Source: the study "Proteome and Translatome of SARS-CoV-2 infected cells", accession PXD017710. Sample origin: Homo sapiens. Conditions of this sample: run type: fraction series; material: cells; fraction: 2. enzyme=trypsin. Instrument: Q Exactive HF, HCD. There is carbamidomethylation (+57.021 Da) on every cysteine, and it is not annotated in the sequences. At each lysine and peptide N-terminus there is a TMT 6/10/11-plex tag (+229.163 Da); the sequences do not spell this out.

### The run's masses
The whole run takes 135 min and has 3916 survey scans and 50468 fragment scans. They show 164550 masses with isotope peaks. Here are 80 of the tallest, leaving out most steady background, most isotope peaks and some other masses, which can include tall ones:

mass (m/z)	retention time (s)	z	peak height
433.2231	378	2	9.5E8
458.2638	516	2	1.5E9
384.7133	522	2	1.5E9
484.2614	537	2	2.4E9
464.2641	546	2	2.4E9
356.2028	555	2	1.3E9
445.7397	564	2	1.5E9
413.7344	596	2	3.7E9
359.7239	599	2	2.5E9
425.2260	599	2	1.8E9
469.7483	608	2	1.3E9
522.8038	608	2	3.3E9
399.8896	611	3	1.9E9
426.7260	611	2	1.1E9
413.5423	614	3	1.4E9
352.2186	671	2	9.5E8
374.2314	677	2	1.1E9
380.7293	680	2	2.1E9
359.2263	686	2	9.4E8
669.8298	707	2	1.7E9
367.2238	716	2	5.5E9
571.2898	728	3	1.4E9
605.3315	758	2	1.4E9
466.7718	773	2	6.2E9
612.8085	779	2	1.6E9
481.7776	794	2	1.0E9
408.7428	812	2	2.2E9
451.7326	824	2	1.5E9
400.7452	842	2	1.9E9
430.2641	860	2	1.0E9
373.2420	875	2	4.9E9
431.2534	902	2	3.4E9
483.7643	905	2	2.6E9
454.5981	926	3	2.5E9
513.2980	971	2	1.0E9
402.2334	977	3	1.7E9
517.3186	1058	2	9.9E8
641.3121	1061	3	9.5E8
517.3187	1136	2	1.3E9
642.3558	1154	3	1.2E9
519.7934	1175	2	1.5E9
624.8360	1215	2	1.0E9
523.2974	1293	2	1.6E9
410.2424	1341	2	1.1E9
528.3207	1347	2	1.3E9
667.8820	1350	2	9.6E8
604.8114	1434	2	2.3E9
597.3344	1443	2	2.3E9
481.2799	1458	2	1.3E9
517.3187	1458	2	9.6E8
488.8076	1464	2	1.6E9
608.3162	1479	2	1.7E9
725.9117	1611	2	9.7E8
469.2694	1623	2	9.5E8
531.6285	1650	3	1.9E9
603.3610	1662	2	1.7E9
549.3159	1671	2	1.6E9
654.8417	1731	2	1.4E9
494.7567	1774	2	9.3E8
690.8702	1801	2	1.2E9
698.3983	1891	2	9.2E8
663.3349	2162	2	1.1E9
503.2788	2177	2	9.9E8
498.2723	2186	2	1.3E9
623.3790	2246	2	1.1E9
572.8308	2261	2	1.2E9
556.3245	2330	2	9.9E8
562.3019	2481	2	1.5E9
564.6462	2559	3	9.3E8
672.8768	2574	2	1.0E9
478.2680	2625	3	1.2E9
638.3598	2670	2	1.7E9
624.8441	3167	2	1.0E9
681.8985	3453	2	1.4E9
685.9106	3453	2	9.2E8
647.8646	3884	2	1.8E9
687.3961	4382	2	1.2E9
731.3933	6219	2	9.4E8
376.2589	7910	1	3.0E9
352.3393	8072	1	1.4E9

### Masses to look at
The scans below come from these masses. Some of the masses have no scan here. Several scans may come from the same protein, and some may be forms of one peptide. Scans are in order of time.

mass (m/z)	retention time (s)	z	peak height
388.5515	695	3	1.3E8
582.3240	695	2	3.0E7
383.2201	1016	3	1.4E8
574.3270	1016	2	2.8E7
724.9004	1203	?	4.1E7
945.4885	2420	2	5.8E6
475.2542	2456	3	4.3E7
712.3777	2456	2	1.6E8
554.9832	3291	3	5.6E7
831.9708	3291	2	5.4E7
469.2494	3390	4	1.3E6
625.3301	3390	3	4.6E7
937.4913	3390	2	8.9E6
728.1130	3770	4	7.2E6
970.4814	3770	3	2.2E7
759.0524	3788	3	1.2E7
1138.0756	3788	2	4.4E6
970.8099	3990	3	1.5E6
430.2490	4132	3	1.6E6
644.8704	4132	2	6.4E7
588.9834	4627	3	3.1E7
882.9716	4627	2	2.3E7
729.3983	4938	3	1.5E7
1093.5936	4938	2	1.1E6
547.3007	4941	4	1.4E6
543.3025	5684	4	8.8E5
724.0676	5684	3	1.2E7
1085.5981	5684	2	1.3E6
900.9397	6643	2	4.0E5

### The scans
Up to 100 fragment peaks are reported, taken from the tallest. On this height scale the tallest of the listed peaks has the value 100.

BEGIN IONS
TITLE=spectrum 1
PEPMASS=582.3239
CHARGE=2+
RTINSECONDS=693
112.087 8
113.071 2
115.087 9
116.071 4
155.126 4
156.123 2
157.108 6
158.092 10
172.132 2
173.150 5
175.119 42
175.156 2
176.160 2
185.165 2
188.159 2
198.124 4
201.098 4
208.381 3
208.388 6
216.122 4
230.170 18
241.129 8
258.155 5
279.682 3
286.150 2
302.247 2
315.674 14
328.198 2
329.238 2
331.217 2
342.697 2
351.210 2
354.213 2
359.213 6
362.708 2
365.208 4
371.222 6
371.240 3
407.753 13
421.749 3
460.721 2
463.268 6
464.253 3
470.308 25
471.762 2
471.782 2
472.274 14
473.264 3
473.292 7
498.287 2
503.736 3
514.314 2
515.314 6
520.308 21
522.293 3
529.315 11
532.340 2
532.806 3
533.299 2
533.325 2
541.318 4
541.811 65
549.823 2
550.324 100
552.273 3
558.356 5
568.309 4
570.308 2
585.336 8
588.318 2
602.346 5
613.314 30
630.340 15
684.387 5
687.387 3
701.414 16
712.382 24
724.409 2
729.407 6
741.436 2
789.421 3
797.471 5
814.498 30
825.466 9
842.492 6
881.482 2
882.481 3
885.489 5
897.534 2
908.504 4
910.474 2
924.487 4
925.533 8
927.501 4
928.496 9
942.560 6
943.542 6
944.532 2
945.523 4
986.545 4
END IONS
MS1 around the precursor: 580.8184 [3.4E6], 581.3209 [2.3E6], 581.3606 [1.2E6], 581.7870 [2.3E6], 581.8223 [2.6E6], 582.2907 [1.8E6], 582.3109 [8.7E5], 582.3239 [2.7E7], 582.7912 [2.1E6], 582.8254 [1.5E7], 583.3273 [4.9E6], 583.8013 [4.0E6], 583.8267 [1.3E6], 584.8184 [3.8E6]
Sequence: ERDVIM(ox)R 98%
Protein: Eukaryotic initiation factor 4A-I (EIF4A1, P60842) (or a close relative)
Fragment annotation: y1 (175.119); b1 (359.213); b2 (515.314); b3 (630.340); b4 (729.407); b4^2 (365.208); b5 (842.492); b5^2 (421.749); y1-H2O (157.108); y1-NH3 (158.092); y2-CH4SO (258.155); y3-CH4SO (371.240); y4-CH4SO (470.308); y5-CH4SO (585.336); y6-CH4SO (741.436); b2-NH3 (498.287); b3-NH3 (613.314); b4-NH3 (712.382); b5-NH3 (825.466); b6-CH4SO (925.533); a1 (331.217); a3 (602.346); a4 (701.414); a5 (814.498); parent-CH4SO^2 (550.324); immonium R-NH3 (112.087); whole tag (230.170)

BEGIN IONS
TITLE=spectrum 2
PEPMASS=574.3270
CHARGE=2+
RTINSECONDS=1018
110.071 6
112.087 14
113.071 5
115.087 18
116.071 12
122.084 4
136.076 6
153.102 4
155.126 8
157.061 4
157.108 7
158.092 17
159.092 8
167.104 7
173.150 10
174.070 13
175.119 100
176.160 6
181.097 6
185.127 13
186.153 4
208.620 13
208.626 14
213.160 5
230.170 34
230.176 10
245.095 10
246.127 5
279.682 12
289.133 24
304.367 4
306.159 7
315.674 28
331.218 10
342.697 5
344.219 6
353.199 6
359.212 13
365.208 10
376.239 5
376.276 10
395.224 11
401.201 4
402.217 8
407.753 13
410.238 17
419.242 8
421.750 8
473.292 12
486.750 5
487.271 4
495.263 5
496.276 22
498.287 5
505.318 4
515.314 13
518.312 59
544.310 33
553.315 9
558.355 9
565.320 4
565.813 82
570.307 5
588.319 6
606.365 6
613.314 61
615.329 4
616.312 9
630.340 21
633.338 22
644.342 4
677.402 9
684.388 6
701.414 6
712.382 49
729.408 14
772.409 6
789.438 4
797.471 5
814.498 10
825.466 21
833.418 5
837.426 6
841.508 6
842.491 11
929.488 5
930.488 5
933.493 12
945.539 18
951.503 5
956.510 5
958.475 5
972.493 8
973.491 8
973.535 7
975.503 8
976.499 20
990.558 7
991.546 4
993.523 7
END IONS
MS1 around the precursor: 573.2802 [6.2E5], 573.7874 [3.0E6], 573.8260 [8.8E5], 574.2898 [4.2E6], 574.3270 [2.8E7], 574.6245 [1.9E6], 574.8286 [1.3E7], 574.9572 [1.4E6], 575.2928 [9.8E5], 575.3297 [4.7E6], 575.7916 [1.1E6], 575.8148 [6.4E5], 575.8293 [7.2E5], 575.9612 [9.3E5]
Relative to scan 1, this peptide measures about 15.99 Da lighter. The peaks in common include that scan's b1, b2, b3, b4, b4^2, b5, b5^2 and y1.
Sequence: ERDVIMR 99%
Protein: Eukaryotic initiation factor 4A-I (EIF4A1, P60842) (or a close relative)
Fragment annotation: y1 (175.119); y2 (306.159); y3 (419.242); y4 (518.312); y5 (633.338); y6 (789.438); y6^2 (395.224); b1 (359.212); b2 (515.314); b3 (630.340); b4 (729.408); b4^2 (365.208); b5 (842.491); b5^2 (421.750); b6 (973.535); b6^2 (487.271); y1-H2O (157.108); y1-NH3 (158.092); y2-NH3 (289.133); y3-NH3 (402.217); y5-H2O (615.329); y5-NH3 (616.312); y6-NH3 (772.409); b2-NH3 (498.287); b3-NH3 (613.314); b4-NH3 (712.382); b5-NH3 (825.466); b6-NH3 (956.510); a1 (331.218); a4 (701.414); a5 (814.498); a6 (945.539); parent-H2O^2 (565.320); parent-NH3^2 (565.813); internal-VI (213.160); immonium R-NH3 (112.087); whole tag (230.170)

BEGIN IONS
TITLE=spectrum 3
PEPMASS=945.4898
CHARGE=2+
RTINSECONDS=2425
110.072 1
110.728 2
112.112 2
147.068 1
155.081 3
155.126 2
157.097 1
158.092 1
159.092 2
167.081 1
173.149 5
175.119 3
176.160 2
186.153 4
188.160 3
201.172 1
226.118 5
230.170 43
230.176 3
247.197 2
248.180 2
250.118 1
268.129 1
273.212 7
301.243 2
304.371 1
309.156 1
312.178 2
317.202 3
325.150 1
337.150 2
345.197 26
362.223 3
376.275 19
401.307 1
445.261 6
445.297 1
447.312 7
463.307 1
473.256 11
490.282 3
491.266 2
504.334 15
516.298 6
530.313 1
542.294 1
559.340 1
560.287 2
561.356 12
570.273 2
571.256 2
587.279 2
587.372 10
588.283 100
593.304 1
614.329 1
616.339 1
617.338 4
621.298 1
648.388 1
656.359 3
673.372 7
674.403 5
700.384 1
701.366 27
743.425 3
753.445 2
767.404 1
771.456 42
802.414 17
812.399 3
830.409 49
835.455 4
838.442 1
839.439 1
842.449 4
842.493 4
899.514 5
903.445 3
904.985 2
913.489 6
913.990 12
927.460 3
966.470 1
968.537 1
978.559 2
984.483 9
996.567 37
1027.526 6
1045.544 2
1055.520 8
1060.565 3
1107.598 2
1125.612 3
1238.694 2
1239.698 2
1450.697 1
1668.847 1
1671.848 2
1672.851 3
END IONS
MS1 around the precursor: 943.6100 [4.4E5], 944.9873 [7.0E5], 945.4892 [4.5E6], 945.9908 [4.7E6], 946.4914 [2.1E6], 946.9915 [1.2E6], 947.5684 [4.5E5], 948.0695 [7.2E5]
Sequence: DQDLEPGAPSM(ox)GAK 99%
Protein: Bifunctional glutamate/proline--tRNA ligase (EPRS1, P07814)
Fragment annotation: y1 (376.275); y2 (447.312); y3 (504.334); y6 (835.455); y9 (1060.565); b1 (345.197); b2 (473.256); b3 (588.283); b4 (701.366); b5 (830.409); b6 (927.460); b7 (984.483); b8 (1055.520); y4-CH4SO (587.372); y5-CH4SO (674.403); y6-CH4SO (771.456); y7-CH4SO (842.493); y8-CH4SO (899.514); y9-CH4SO (996.567); y10-CH4SO (1125.612); y11-CH4SO (1238.694); b3-H2O (570.273); b3-NH3 (571.256); b5-H2O (812.399); b7-H2O (966.470); b13-CH4SO (1450.697); a1 (317.202); a2 (445.261); a3 (560.287); a4 (673.372); a5 (802.414); a8 (1027.526); parent-CH4SO^2 (913.489); internal-PG (155.081); internal-PGA (226.118); whole tag (230.170); parent-CH4SO^2+i (913.990); y11-CH4SO+i (1239.698)

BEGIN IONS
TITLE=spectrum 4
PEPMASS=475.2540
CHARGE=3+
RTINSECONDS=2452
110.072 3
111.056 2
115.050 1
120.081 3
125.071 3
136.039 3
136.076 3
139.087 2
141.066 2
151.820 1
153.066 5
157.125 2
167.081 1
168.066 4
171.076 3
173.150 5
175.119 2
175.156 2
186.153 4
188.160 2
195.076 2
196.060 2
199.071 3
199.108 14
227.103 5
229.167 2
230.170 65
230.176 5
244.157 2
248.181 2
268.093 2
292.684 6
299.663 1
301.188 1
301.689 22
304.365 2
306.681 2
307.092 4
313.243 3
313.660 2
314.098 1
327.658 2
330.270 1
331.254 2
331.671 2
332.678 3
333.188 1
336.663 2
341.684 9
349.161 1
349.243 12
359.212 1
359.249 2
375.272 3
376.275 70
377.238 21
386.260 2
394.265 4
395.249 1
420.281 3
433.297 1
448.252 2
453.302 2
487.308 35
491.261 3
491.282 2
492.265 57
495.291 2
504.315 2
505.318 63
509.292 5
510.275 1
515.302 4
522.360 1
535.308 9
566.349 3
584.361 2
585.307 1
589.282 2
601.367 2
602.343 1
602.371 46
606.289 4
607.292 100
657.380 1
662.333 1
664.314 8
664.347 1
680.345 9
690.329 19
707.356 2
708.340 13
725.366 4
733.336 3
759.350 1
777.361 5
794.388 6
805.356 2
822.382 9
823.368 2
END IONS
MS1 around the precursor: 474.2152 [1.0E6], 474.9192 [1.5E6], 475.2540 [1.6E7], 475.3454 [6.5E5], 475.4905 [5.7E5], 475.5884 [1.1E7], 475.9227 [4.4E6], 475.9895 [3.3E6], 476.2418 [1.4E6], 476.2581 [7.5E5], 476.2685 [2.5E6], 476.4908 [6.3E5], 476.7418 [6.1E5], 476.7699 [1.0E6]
Sequence: FDDTNPEK 99%
Protein: Bifunctional glutamate/proline--tRNA ligase (EPRS1, P07814) (or a close relative)
Fragment annotation: y1 (376.275); y2 (505.318); y3 (602.371); y3^2 (301.689); b1 (377.238); b2 (492.265); b3 (607.292); b4 (708.340); b5 (822.382); y1-NH3 (359.249); y2-H2O (487.308); y2-H2O^2 (244.157); y3-H2O (584.361); y3-H2O^2 (292.684); b3-H2O (589.282); b4-H2O (690.329); b5-NH3 (805.356); a1 (349.243); a4 (680.345); a5 (794.388); internal-PE-CO (199.108); internal-PE (227.103); immonium F (120.081); whole tag (230.170)

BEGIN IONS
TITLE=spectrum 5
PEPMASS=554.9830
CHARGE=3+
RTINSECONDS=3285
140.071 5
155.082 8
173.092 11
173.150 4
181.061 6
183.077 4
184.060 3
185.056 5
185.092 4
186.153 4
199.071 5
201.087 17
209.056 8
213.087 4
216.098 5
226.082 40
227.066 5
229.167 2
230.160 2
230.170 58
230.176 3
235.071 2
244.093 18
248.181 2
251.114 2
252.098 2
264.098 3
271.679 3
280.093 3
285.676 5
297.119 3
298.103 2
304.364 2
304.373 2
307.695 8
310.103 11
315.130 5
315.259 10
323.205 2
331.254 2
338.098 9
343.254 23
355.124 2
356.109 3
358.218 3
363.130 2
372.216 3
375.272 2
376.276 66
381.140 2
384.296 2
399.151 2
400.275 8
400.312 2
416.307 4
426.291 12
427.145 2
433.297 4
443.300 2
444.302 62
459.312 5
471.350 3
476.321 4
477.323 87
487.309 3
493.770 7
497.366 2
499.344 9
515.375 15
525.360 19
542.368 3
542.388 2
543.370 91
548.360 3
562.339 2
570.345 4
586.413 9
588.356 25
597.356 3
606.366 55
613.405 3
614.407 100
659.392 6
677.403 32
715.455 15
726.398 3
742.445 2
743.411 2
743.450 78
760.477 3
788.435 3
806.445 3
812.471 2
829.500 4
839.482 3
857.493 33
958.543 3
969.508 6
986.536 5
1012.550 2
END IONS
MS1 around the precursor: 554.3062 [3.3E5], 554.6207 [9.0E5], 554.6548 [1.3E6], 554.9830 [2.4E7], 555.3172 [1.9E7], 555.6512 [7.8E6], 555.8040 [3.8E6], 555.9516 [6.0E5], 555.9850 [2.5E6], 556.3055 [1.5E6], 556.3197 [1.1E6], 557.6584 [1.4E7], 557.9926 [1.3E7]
Sequence: LTVAENEAETK 99%
Protein: Bifunctional glutamate/proline--tRNA ligase (EPRS1, P07814)
Fragment annotation: y1 (376.276); y2 (477.323); y3 (606.366); y4 (677.403); y5 (806.445); b1 (343.254); b2 (444.302); b3 (543.370); b4 (614.407); b5 (743.450); b6 (857.493); b7 (986.536); y2-H2O (459.312); y2-H2O^2 (230.160); y3-H2O (588.356); y4-H2O (659.392); y5-H2O (788.435); b2-H2O (426.291); b3-H2O (525.360); b6-H2O (839.482); b7-NH3 (969.508); a1 (315.259); a2 (416.307); a3 (515.375); a4 (586.413); a5 (715.455); a6 (829.500); a7 (958.543); internal-AE-CO (173.092); internal-AE-H2O (183.077); internal-AE (201.087); internal-EN-CO (216.098); internal-EN-H2O (226.082); internal-EN (244.093); internal-AEN-H2O (297.119); internal-AEN (315.130); whole tag (230.170)

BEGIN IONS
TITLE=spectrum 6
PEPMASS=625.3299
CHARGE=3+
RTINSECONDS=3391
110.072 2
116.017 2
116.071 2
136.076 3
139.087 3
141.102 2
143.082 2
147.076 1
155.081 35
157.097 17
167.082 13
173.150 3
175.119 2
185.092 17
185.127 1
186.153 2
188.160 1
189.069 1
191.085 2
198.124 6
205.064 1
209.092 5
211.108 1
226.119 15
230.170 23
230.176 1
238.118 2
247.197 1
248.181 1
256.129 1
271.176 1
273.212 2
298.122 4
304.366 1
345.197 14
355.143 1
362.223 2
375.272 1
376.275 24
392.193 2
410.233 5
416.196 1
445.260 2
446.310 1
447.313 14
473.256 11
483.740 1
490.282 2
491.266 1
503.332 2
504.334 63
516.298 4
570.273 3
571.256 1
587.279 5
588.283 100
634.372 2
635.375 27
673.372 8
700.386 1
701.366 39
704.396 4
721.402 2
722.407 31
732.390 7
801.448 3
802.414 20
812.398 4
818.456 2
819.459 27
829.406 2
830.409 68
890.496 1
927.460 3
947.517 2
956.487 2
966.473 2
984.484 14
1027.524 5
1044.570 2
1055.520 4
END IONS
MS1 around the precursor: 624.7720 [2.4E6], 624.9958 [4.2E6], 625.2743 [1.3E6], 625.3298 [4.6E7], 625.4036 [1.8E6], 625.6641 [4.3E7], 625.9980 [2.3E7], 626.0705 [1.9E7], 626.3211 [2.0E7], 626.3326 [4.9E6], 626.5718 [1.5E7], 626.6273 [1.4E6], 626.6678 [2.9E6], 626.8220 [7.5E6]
Compared with scan 3, this peptide measures about 16.00 Da lighter. The peaks in common include that scan's b4, b5, b6, b7, b8, y1, y2 and y3. Moved by the same mass: that scan's y6 to 819.459, y9 to 1044.570.
Sequence: DQDLEPGAPSMGAK 99%
Protein: Bifunctional glutamate/proline--tRNA ligase (EPRS1, P07814)
Fragment annotation: y1 (376.275); y2 (447.313); y3 (504.334); y4 (635.375); y5 (722.407); y6 (819.459); y6^2 (410.233); y7 (890.496); y8 (947.517); y9 (1044.570); b1 (345.197); b2 (473.256); b3 (588.283); b4 (701.366); b5 (830.409); b6 (927.460); b7 (984.484); b8 (1055.520); y5-H2O (704.396); y6-H2O (801.448); b3-H2O (570.273); b3-NH3 (571.256); b5-H2O (812.398); b7-H2O (966.473); a2 (445.260); a4 (673.372); a5 (802.414); a7 (956.487); a8 (1027.524); internal-PG (155.081); internal-PS-CO (157.097); internal-PS-H2O (167.082); internal-PS (185.092); internal-MG (189.069); internal-PGA (226.119); internal-APS-H2O (238.118); internal-APS (256.129); whole tag (230.170)

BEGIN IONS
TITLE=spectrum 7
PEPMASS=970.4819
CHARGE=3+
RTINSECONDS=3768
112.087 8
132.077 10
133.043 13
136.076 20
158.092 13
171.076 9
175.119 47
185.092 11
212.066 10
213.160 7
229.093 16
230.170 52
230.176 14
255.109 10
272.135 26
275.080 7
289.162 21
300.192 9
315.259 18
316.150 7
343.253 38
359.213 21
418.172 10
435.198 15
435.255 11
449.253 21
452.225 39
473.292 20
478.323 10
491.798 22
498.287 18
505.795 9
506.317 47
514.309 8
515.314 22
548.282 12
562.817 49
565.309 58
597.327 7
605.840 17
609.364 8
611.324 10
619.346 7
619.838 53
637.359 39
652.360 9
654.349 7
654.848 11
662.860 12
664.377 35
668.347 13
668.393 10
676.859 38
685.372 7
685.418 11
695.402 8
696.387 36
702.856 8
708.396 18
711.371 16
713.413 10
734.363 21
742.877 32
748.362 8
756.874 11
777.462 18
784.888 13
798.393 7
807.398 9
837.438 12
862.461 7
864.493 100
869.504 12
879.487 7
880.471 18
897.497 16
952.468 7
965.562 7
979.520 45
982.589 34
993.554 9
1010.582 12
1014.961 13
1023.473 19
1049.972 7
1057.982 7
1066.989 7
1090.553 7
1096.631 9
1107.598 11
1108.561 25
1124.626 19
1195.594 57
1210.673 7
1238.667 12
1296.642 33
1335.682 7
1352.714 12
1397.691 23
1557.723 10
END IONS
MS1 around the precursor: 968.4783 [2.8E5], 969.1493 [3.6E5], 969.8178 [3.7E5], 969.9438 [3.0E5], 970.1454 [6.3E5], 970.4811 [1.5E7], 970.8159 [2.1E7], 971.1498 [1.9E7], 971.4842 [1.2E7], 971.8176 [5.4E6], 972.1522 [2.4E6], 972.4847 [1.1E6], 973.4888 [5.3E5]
Sequence: ERPTPSLNNNCTTSEDSLVLYNR 99%
Protein: Bifunctional glutamate/proline--tRNA ligase (EPRS1, P07814)
Fragment annotation: y1 (175.119); y2 (289.162); y3 (452.225); y4 (565.309); y5 (664.377); y6 (777.462); y7 (864.493); y8 (979.520); y9 (1108.561); y10 (1195.594); y11 (1296.642); y12 (1397.691); y13 (1557.723); b1 (359.213); b2 (515.314); b4 (713.413); b6 (897.497); b6^2 (449.253); b7 (1010.582); b7^2 (505.795); b8 (1124.626); b8^2 (562.817); b9 (1238.667); b9^2 (619.838); b10 (1352.714); b10^2 (676.859); b11^2 (756.874); b12^2 (807.398); b16^2 (1023.473); b17^2 (1066.989); y1-NH3 (158.092); y2-NH3 (272.135); y3-NH3 (435.198); y4-NH3 (548.282); y9-H2O (1090.553); b2-NH3 (498.287); b4-H2O (695.402); b4-NH3 (696.387); b6-H2O (879.487); b6-NH3 (880.471); b7-NH3 (993.554); b8-NH3 (1107.598); b9-NH3^2 (611.324); b10-NH3 (1335.682); b10-NH3^2 (668.347); b11-NH3^2 (748.362); b12-H2O^2 (798.393); b16-NH3^2 (1014.961); b17-H2O^2 (1057.982); a4 (685.418); a6 (869.504); a7 (982.589); a8 (1096.631); a9 (1210.673); internal-PS (185.092); internal-LV (213.160); internal-NN (229.093); internal-NC (275.080); internal-SLV (300.192); internal-DSL (316.150); immonium R-NH3 (112.087); immonium C(cam) (133.043); immonium Y (136.076); whole tag (230.170)

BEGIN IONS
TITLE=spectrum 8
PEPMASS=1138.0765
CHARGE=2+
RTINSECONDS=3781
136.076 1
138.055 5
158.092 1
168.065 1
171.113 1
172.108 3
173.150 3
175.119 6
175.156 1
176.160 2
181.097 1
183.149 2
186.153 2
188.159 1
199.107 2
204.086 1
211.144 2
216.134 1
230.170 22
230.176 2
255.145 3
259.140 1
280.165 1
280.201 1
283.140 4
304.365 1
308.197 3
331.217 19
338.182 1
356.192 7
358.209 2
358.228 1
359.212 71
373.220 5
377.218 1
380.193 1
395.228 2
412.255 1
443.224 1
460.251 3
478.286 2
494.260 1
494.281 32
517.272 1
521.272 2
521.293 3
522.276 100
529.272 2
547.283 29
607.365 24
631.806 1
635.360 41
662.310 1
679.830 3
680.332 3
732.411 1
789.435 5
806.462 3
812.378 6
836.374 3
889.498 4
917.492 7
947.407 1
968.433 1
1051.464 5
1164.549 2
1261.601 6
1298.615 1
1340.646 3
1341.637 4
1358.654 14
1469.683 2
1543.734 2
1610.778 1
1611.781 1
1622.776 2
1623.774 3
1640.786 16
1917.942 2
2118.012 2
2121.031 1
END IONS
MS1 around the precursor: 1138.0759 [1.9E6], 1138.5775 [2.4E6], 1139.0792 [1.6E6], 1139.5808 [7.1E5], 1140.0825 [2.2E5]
Sequence: EYIPGQPPLSQSSDSSPTR 99%
Protein: Bifunctional glutamate/proline--tRNA ligase (EPRS1, P07814)
Fragment annotation: y1 (175.119); y3 (373.220); y4 (460.251); y5 (547.283); y6 (662.310); y8 (836.374); y10 (1051.464); y11 (1164.549); y12 (1261.601); y13 (1358.654); y13^2 (679.830); y15 (1543.734); y16 (1640.786); b1 (359.212); b2 (522.276); b3 (635.360); b4 (732.411); b5 (789.435); b6 (917.492); y1-NH3 (158.092); y2-NH3 (259.140); y3-NH3 (356.192); y4-NH3 (443.224); y5-H2O (529.272); y9-NH3 (947.407); y13-H2O (1340.646); y13-NH3 (1341.637); y14-NH3 (1469.683); y16-H2O (1622.776); y16-NH3 (1623.774); y16-NH3^2 (812.378); a1 (331.217); a2 (494.281); a3 (607.365); a6 (889.498); internal-PT-CO (171.113); internal-PT-H2O (181.097); internal-IP-CO (183.149); internal-PT (199.107); internal-IP (211.144); internal-PGQ (283.140); internal-PPL (308.197); internal-PGQP (380.193); internal-PPLS (395.228); immonium Y (136.076); whole tag (230.170); y13^2+i (680.332)

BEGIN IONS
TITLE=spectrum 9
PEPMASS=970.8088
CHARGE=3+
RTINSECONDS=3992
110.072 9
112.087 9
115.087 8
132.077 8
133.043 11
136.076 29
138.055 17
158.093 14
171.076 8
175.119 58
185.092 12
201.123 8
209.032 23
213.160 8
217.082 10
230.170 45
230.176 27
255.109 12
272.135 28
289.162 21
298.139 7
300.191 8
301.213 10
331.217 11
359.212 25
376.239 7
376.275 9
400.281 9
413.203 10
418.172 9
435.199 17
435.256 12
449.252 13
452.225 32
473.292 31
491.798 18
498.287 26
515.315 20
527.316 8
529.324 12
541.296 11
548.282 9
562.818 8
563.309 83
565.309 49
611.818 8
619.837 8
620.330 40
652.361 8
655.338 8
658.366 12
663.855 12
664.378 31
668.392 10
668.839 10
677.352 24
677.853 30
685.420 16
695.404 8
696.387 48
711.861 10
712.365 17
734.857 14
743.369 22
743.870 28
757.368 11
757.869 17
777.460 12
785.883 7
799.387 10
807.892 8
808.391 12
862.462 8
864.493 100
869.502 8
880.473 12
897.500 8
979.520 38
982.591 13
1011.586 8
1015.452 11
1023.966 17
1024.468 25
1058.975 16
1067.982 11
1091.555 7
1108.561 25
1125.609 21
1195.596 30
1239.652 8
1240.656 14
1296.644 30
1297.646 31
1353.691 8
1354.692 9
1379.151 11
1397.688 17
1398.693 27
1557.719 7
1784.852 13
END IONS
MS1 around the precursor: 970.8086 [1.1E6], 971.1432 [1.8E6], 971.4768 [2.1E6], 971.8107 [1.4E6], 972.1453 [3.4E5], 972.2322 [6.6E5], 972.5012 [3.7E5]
Relative to scan 7, the neutral mass is about 0.98 Da heavier. Shared peaks include scan 7's y6, y7, y8, y9, y10, y11, y12 and y13. Shifted by that mass, divided by the ion's charge: scan 7's b8 to 1125.609, b8^2 to 563.309, b9 to 1239.652, b9^2 to 620.330, b10 to 1353.691.
Sequence: ERPTPSLN(deam)NNCTTSEDSLVLYNR 95%
Protein: Bifunctional glutamate/proline--tRNA ligase (EPRS1, P07814)
Fragment annotation: y1 (175.119); y2 (289.162); y3 (452.225); y4 (565.309); y5 (664.378); y6 (777.460); y7 (864.493); y8 (979.520); y9 (1108.561); y10 (1195.596); y11 (1296.644); y12 (1397.688); y13 (1557.719); b1 (359.212); b2 (515.315); b6 (897.500); b6^2 (449.252); b8 (1125.609); b8^2 (563.309); b9 (1239.652); b9^2 (620.330); b10 (1353.691); b10^2 (677.352); b11^2 (757.368); b12^2 (807.892); b16^2 (1023.966); y1-NH3 (158.093); y2-NH3 (272.135); y3-NH3 (435.199); y4-NH3 (548.282); b2-NH3 (498.287); b4-H2O (695.404); b4-NH3 (696.387); b6-NH3 (880.473); b9-NH3^2 (611.818); b10-NH3^2 (668.839); b14-H2O (1784.852); b16-NH3^2 (1015.452); b17-NH3^2 (1058.975); a1 (331.217); a6 (869.502); internal-PS (185.092); internal-SL (201.123); internal-LV (213.160); internal-SE (217.082); internal-SLV (300.191); internal-PSLN(deam) (413.203); immonium R-NH3 (112.087); immonium C(cam) (133.043); immonium Y (136.076); whole tag (230.170); b10^2+i (677.853); b11^2+i (757.869); b12^2+i (808.391); b16^2+i (1024.468); y11+i (1297.646); b10+i (1354.692); y12+i (1398.693)

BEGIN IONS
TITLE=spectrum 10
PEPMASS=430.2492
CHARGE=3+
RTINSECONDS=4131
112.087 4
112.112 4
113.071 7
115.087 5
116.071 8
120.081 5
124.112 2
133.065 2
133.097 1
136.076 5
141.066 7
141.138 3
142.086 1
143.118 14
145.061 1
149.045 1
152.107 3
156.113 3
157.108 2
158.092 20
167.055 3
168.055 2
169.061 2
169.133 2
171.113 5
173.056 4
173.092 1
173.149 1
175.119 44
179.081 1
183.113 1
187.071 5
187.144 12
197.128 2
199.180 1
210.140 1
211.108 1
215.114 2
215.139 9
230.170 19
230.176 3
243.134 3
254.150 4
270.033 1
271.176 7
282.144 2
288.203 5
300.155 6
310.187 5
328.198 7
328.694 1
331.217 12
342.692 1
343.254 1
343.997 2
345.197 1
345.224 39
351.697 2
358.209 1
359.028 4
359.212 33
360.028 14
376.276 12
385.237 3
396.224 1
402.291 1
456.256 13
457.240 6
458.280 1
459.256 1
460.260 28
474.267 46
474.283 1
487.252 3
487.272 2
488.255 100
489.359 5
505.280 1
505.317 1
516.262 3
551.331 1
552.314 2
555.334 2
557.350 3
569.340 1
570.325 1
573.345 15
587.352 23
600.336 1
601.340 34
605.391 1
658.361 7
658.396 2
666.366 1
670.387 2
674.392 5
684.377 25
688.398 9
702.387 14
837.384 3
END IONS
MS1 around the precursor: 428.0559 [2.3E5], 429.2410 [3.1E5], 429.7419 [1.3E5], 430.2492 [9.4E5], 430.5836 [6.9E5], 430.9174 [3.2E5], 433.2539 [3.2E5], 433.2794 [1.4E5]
Sequence: EELTLEGIR 99%
Protein: Eukaryotic initiation factor 4A-I (EIF4A1, P60842)
Fragment annotation: y1 (175.119); y2 (288.203); y3 (345.224); y4 (474.267); y5 (587.352); y6 (688.398); b1 (359.212); b2 (488.255); b3 (601.340); b4 (702.387); y1-H2O (157.108); y1-NH3 (158.092); y2-NH3 (271.176); y3-NH3 (328.198); y4-H2O (456.256); y4-NH3 (457.240); y5-H2O (569.340); y5-NH3 (570.325); y6-H2O (670.387); b4-H2O (684.377); a1 (331.217); a2 (460.260); a3 (573.345); a4 (674.392); internal-GI-CO (143.118); internal-EG-H2O (169.061); internal-GI (171.113); internal-EG (187.071); internal-LT-CO (187.144); internal-LT-H2O (197.128); internal-LT (215.139); internal-EL (243.134); internal-LEG-H2O (282.144); internal-LEG (300.155); immonium R-NH3 (112.087); whole tag (230.170)

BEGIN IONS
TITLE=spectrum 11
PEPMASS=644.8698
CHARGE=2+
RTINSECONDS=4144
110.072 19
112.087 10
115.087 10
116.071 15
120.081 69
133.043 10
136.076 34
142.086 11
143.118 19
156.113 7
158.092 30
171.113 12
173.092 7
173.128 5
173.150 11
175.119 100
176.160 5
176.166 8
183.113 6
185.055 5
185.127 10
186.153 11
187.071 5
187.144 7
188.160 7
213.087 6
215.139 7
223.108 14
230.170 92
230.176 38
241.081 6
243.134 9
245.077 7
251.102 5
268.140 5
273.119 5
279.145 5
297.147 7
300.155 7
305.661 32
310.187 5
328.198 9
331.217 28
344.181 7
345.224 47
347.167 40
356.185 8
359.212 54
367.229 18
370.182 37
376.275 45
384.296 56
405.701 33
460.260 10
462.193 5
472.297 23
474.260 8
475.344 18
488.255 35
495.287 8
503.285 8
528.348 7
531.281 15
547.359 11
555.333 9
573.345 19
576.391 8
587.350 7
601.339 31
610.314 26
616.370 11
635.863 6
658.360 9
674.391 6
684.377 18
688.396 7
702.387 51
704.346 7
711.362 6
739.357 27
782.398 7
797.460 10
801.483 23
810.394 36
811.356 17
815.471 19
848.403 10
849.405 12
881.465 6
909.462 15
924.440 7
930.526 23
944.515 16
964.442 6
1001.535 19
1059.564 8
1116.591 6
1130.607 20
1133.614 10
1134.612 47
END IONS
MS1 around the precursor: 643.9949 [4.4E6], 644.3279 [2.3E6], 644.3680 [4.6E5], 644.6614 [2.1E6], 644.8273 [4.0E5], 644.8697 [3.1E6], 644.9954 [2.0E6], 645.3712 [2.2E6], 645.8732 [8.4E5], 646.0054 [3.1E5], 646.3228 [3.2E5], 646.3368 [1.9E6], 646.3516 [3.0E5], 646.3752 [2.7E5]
Same neutral mass as scan 10, at another charge and at about the same time. Shared peaks include scan 10's b1, b2, b3, b4, y1, y3, y5 and y6.
Sequence: EELTLEGIR 99%
Protein: Eukaryotic initiation factor 4A-I (EIF4A1, P60842)
Fragment annotation: y1 (175.119); y3 (345.224); y5 (587.350); y6 (688.396); y7 (801.483); y8 (930.526); b1 (359.212); b2 (488.255); b3 (601.339); b4 (702.387); b5 (815.471); b6 (944.515); b7 (1001.535); y1-NH3 (158.092); y3-NH3 (328.198); b4-H2O (684.377); b5-H2O (797.460); a1 (331.217); a2 (460.260); a3 (573.345); a4 (674.391); parent-H2O^2 (635.863); internal-LEG (300.155); internal-ELT (344.181); immonium R-NH3 (112.087); whole tag (230.170)

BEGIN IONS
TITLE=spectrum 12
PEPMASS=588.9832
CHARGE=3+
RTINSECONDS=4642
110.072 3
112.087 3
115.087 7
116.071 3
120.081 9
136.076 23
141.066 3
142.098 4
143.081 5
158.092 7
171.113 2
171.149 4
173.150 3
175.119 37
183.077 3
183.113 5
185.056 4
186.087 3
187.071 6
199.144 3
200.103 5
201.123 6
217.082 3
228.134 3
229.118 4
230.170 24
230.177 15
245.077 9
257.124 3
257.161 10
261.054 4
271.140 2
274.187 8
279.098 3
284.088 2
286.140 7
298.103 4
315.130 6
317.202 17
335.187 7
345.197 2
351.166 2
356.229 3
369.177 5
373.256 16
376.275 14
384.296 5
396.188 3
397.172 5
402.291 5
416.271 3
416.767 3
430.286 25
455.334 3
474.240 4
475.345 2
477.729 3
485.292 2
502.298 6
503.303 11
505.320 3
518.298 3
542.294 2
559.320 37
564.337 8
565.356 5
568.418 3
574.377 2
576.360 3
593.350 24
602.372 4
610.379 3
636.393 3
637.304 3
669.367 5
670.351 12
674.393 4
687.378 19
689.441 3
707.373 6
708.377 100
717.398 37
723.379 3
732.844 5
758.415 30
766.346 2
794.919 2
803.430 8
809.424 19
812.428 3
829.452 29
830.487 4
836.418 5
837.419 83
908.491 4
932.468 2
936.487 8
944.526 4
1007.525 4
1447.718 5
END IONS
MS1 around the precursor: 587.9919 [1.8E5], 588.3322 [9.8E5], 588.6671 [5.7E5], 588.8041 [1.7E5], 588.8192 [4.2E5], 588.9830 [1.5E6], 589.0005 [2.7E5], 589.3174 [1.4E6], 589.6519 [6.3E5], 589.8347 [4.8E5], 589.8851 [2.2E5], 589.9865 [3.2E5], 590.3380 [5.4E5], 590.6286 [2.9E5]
Sequence: SLYDEVAAQGEVVR 99%
Protein: Bifunctional glutamate/proline--tRNA ligase (EPRS1, P07814)
Fragment annotation: y1 (175.119); y2 (274.187); y3 (373.256); y4 (502.298); y5 (559.320); y6 (687.378); y7 (758.415); y8 (829.452); b1 (317.202); b2 (430.286); b3 (593.350); b4 (708.377); b5 (837.419); b6 (936.487); b7 (1007.525); y1-NH3 (158.092); y2-NH3 (257.161); y3-NH3 (356.229); y5-NH3 (542.294); y6-H2O (669.367); y6-NH3 (670.351); y6-H2O^2 (335.187); y8-NH3 (812.428); a2 (402.291); a3 (565.356); a5 (809.424); a6 (908.491); internal-AA-CO (115.087); internal-AA (143.081); internal-VA (171.113); internal-VV-CO (171.149); internal-QG (186.087); internal-GE (187.071); internal-VV (199.144); internal-AQ (200.103); internal-EV-CO (201.123); internal-DE-CO (217.082); internal-EV (229.118); internal-DE (245.077); internal-AQG (257.124); internal-AAQ (271.140); internal-YD (279.098); internal-GEV (286.140); internal-QGE (315.130); immonium R-NH3 (112.087); immonium Y (136.076); whole tag (230.170)

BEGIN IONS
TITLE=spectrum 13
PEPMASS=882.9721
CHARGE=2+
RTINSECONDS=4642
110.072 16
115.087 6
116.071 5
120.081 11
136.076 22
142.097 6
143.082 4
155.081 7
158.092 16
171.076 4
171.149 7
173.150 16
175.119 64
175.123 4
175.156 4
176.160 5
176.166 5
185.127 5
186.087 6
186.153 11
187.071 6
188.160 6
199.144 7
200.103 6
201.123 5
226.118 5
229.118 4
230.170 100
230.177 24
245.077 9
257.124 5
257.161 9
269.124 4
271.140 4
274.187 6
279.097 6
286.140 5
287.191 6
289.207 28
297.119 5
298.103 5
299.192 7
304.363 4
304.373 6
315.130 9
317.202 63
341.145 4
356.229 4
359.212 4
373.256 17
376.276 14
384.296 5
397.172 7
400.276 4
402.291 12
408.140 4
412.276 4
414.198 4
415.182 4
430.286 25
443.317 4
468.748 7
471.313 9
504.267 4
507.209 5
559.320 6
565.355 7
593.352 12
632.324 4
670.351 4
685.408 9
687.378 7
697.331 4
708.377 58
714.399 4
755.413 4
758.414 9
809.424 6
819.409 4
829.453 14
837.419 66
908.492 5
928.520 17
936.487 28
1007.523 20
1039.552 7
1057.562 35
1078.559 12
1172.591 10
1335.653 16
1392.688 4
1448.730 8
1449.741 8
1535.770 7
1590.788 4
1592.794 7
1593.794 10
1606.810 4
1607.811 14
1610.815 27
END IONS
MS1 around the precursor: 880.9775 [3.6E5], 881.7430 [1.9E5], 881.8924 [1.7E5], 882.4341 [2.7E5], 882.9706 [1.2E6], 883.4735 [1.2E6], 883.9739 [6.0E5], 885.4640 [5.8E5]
Same neutral mass as scan 12, in a different charge state and at about the same time. Recurring here: scan 12's b7, y1, y2, y3, y5, y6, y7 and y8.
Sequence: SLYDEVAAQGEVVR 99%
Protein: Bifunctional glutamate/proline--tRNA ligase (EPRS1, P07814)
Fragment annotation: y1 (175.119); y2 (274.187); y3 (373.256); y5 (559.320); y6 (687.378); y7 (758.414); y8 (829.453); y9 (928.520); y10 (1057.562); y11 (1172.591); y12 (1335.653); y13 (1448.730); b1 (317.202); b2 (430.286); b3 (593.352); b4 (708.377); b5 (837.419); b6 (936.487); b7 (1007.523); b8 (1078.559); b11 (1392.688); y1-NH3 (158.092); y2-NH3 (257.161); y3-NH3 (356.229); y6-NH3 (670.351); y10-H2O (1039.552); b2-H2O (412.276); b5-H2O (819.409); a1 (289.207); a2 (402.291); a3 (565.355); a5 (809.424); a6 (908.492); internal-AA-CO (115.087); internal-AA (143.082); internal-VV-CO (171.149); internal-QG (186.087); internal-GE (187.071); internal-VV (199.144); internal-AQ (200.103); internal-EV-CO (201.123); internal-EV (229.118); internal-DE (245.077); internal-AQG (257.124); internal-AAQ (271.140); internal-YD (279.097); internal-GEV (286.140); internal-QGE-H2O (297.119); internal-QGE (315.130); internal-YDE (408.140); internal-QGEV (414.198); internal-DEVA (415.182); internal-YDEV (507.209); immonium Y (136.076); whole tag (230.170); y13+i (1449.741)

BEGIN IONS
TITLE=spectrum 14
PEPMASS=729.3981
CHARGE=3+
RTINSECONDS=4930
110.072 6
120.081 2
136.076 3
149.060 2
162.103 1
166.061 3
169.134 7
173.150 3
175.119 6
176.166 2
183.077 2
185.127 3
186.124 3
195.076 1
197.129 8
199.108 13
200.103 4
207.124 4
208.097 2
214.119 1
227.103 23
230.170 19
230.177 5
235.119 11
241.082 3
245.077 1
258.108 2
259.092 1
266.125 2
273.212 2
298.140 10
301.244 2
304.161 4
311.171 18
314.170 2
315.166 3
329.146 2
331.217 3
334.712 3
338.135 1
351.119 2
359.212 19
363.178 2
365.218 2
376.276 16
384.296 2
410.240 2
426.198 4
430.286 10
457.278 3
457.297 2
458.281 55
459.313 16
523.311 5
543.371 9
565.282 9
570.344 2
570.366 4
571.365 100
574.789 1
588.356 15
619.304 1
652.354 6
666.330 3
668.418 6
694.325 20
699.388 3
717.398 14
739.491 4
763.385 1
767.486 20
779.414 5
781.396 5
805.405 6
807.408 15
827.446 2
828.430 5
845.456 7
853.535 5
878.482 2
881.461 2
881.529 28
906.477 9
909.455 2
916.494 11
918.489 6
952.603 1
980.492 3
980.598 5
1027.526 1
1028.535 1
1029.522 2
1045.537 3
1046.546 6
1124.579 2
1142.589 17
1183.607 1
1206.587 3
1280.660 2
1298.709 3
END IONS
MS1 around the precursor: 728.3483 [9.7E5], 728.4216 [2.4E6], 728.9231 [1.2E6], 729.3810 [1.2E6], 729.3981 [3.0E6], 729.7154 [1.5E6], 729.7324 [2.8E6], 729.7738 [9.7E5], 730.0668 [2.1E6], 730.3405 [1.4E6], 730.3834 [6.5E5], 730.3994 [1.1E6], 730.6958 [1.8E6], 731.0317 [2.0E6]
Sequence: EVIPVNVPEAQEEM(ox)K 99%
Protein: Bifunctional glutamate/proline--tRNA ligase (EPRS1, P07814)
Fragment annotation: y1 (376.276); y2 (523.311); y3 (652.354); y4 (781.396); y5 (909.455); y6 (980.492); y8 (1206.587); b1 (359.212); b2 (458.281); b3 (571.365); b4 (668.418); b5 (767.486); b6 (881.529); b7 (980.598); y2-CH4SO (459.313); y3-CH4SO (588.356); y4-CH4SO (717.398); y4-H2O (763.385); y5-CH4SO (845.456); y6-CH4SO (916.494); y7-CH4SO (1045.537); y8-CH4SO (1142.589); a1 (331.217); a2 (430.286); a3 (543.371); a5 (739.491); a6 (853.535); a7 (952.603); internal-PV-CO (169.134); internal-VN-CO (186.124); internal-PV (197.129); internal-PE-CO (199.108); internal-AQ (200.103); internal-VN (214.119); internal-PE (227.103); internal-EE-H2O (241.082); internal-QE (258.108); internal-EE (259.092); internal-PEA (298.140); internal-PVN (311.171); internal-EAQ (329.146); internal-PVNV (410.240); internal-PEAQ (426.198); whole tag (230.170)

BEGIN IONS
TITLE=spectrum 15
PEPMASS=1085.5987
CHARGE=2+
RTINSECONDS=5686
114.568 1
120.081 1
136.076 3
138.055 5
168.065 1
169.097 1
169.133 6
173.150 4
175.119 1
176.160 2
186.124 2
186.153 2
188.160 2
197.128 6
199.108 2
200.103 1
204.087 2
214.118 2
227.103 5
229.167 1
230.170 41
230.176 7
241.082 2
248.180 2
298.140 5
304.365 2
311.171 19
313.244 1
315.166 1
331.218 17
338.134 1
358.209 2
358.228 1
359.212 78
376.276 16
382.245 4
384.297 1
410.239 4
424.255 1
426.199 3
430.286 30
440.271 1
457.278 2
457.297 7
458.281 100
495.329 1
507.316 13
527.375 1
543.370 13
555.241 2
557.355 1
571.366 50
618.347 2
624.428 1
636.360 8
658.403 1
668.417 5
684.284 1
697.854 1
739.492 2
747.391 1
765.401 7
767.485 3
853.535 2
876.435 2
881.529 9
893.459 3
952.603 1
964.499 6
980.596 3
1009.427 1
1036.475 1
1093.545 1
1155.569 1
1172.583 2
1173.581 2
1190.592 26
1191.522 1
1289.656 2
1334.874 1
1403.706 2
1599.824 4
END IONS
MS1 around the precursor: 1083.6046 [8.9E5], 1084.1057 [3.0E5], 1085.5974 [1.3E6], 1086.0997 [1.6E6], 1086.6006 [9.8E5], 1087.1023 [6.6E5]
Against scan 14, the neutral mass is about 15.99 Da lighter. Shared peaks include that scan's b1, b2, b3, b4, b5, b6, b7 and y1. Moved by the same mass: that scan's y2 to 507.316, y3 to 636.360, y4 to 765.401, y5 to 893.459, y6 to 964.499.
Sequence: EVIPVNVPEAQEEMK 99%
Protein: Bifunctional glutamate/proline--tRNA ligase (EPRS1, P07814)
Fragment annotation: y1 (376.276); y2 (507.316); y3 (636.360); y4 (765.401); y5 (893.459); y6 (964.499); y7 (1093.545); y8 (1190.592); y9 (1289.656); y10 (1403.706); y12 (1599.824); b1 (359.212); b2 (458.281); b3 (571.366); b4 (668.417); b5 (767.485); b6 (881.529); b7 (980.596); y3-H2O (618.347); y4-H2O (747.391); y5-NH3 (876.435); y8-H2O (1172.583); b2-H2O (440.271); a1 (331.218); a2 (430.286); a3 (543.370); a5 (739.492); a6 (853.535); a7 (952.603); internal-PV-CO (169.133); internal-VN-CO (186.124); internal-PV (197.128); internal-PE-CO (199.108); internal-AQ (200.103); internal-VN (214.118); internal-PE (227.103); internal-PEA (298.140); internal-PVN (311.171); internal-PVNV (410.239); internal-IPVN (424.255); internal-PEAQ (426.199); internal-PEAQE (555.241); internal-PEAQEE (684.284); whole tag (230.170); y8-H2O+i (1173.581)

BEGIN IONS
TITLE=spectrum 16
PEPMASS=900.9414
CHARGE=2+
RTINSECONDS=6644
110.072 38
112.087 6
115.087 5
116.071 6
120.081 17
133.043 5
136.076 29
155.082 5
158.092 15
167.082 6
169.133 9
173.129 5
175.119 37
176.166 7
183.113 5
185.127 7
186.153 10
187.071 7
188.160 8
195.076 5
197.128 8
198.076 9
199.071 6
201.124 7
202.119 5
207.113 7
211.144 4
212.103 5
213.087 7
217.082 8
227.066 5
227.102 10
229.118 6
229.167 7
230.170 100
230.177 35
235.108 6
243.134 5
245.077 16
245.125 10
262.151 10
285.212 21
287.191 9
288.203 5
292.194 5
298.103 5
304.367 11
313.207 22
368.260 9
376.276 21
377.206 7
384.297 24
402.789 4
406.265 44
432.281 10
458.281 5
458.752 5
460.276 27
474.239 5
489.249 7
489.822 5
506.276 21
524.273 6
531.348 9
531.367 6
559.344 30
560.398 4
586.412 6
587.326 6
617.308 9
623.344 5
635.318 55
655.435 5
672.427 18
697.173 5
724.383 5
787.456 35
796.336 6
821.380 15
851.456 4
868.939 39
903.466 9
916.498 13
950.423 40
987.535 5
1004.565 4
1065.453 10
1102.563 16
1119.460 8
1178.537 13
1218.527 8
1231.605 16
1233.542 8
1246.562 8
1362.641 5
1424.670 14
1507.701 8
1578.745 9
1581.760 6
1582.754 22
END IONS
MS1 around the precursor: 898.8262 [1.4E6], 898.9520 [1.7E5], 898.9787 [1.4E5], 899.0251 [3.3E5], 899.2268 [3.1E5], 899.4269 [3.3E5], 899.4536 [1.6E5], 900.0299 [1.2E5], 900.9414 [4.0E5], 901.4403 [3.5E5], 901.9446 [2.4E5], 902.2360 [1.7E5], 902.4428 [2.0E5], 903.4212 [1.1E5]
Sequence: M(ox)FVLDEADEMLSR 99%
Protein: Eukaryotic initiation factor 4A-I (EIF4A1, P60842) (or a close relative)
Fragment annotation: y1 (175.119); y2 (262.151); y4 (506.276); y5 (635.318); y7 (821.380); y8 (950.423); y9 (1065.453); y10 (1178.537); y12 (1424.670); b1 (377.206); b2 (524.273); b3 (623.344); b5 (851.456); y1-NH3 (158.092); y2-NH3 (245.125); y4-NH3 (489.249); y5-H2O (617.308); b2-CH4SO (460.276); b3-CH4SO (559.344); b4-CH4SO (672.427); b5-CH4SO (787.456); b6-CH4SO (916.498); b7-CH4SO (987.535); b8-CH4SO (1102.563); b9-CH4SO (1231.605); b10-CH4SO (1362.641); parent-CH4SO^2 (868.939); immonium R-NH3 (112.087); immonium F (120.081); whole tag (230.170)

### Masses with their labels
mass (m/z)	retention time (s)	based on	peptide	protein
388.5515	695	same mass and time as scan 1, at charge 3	ERDVIM(ox)R	EIF4A1 (or a close relative)
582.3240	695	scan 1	ERDVIM(ox)R	EIF4A1 (or a close relative)
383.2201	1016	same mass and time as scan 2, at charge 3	ERDVIMR	EIF4A1 (or a close relative)
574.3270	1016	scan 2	ERDVIMR	EIF4A1 (or a close relative)
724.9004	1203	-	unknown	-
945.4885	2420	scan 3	DQDLEPGAPSM(ox)GAK	EPRS1
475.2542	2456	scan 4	FDDTNPEK	EPRS1 (or a close relative)
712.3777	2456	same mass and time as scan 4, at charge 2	FDDTNPEK	EPRS1 (or a close relative)
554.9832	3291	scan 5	LTVAENEAETK	EPRS1
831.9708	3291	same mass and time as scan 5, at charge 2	LTVAENEAETK	EPRS1
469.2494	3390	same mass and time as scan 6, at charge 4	DQDLEPGAPSMGAK	EPRS1
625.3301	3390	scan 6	DQDLEPGAPSMGAK	EPRS1
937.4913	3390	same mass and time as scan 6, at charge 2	DQDLEPGAPSMGAK	EPRS1
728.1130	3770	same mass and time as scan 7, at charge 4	ERPTPSLNNNCTTSEDSLVLYNR	EPRS1
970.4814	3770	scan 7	ERPTPSLNNNCTTSEDSLVLYNR	EPRS1
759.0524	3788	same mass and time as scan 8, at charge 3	EYIPGQPPLSQSSDSSPTR	EPRS1
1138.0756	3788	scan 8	EYIPGQPPLSQSSDSSPTR	EPRS1
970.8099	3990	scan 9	ERPTPSLN(deam)NNCTTSEDSLVLYNR	EPRS1
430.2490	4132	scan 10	EELTLEGIR	EIF4A1
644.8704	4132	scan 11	EELTLEGIR	EIF4A1
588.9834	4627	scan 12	SLYDEVAAQGEVVR	EPRS1
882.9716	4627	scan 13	SLYDEVAAQGEVVR	EPRS1
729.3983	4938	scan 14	EVIPVNVPEAQEEM(ox)K	EPRS1
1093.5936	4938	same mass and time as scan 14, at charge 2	EVIPVNVPEAQEEM(ox)K	EPRS1
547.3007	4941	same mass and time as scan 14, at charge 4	EVIPVNVPEAQEEM(ox)K	EPRS1
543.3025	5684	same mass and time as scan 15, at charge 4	EVIPVNVPEAQEEMK	EPRS1
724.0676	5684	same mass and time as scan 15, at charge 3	EVIPVNVPEAQEEMK	EPRS1
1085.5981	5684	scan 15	EVIPVNVPEAQEEMK	EPRS1
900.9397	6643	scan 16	M(ox)FVLDEADEMLSR	EIF4A1 (or a close relative)

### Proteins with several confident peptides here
- Scans 1, 2, 10, 11 and 16: 3 peptides of Eukaryotic initiation factor 4A-I (EIF4A1, P60842). These scans cover residues 178-190, 239-247 and 310-316 of its 406 residues. 2 of the peptides could also come from a close relative.
- Scans 3, 4, 5, 6, 7, 8, 9, 12, 13, 14 and 15: 7 peptides of Bifunctional glutamate/proline--tRNA ligase (EPRS1, P07814). These scans cover residues 236-243, 514-528, 734-756, 825-838, 871-889, 1390-1400 and 1464-1477 of its 1512 residues. 1 of the peptides could also come from a close relative.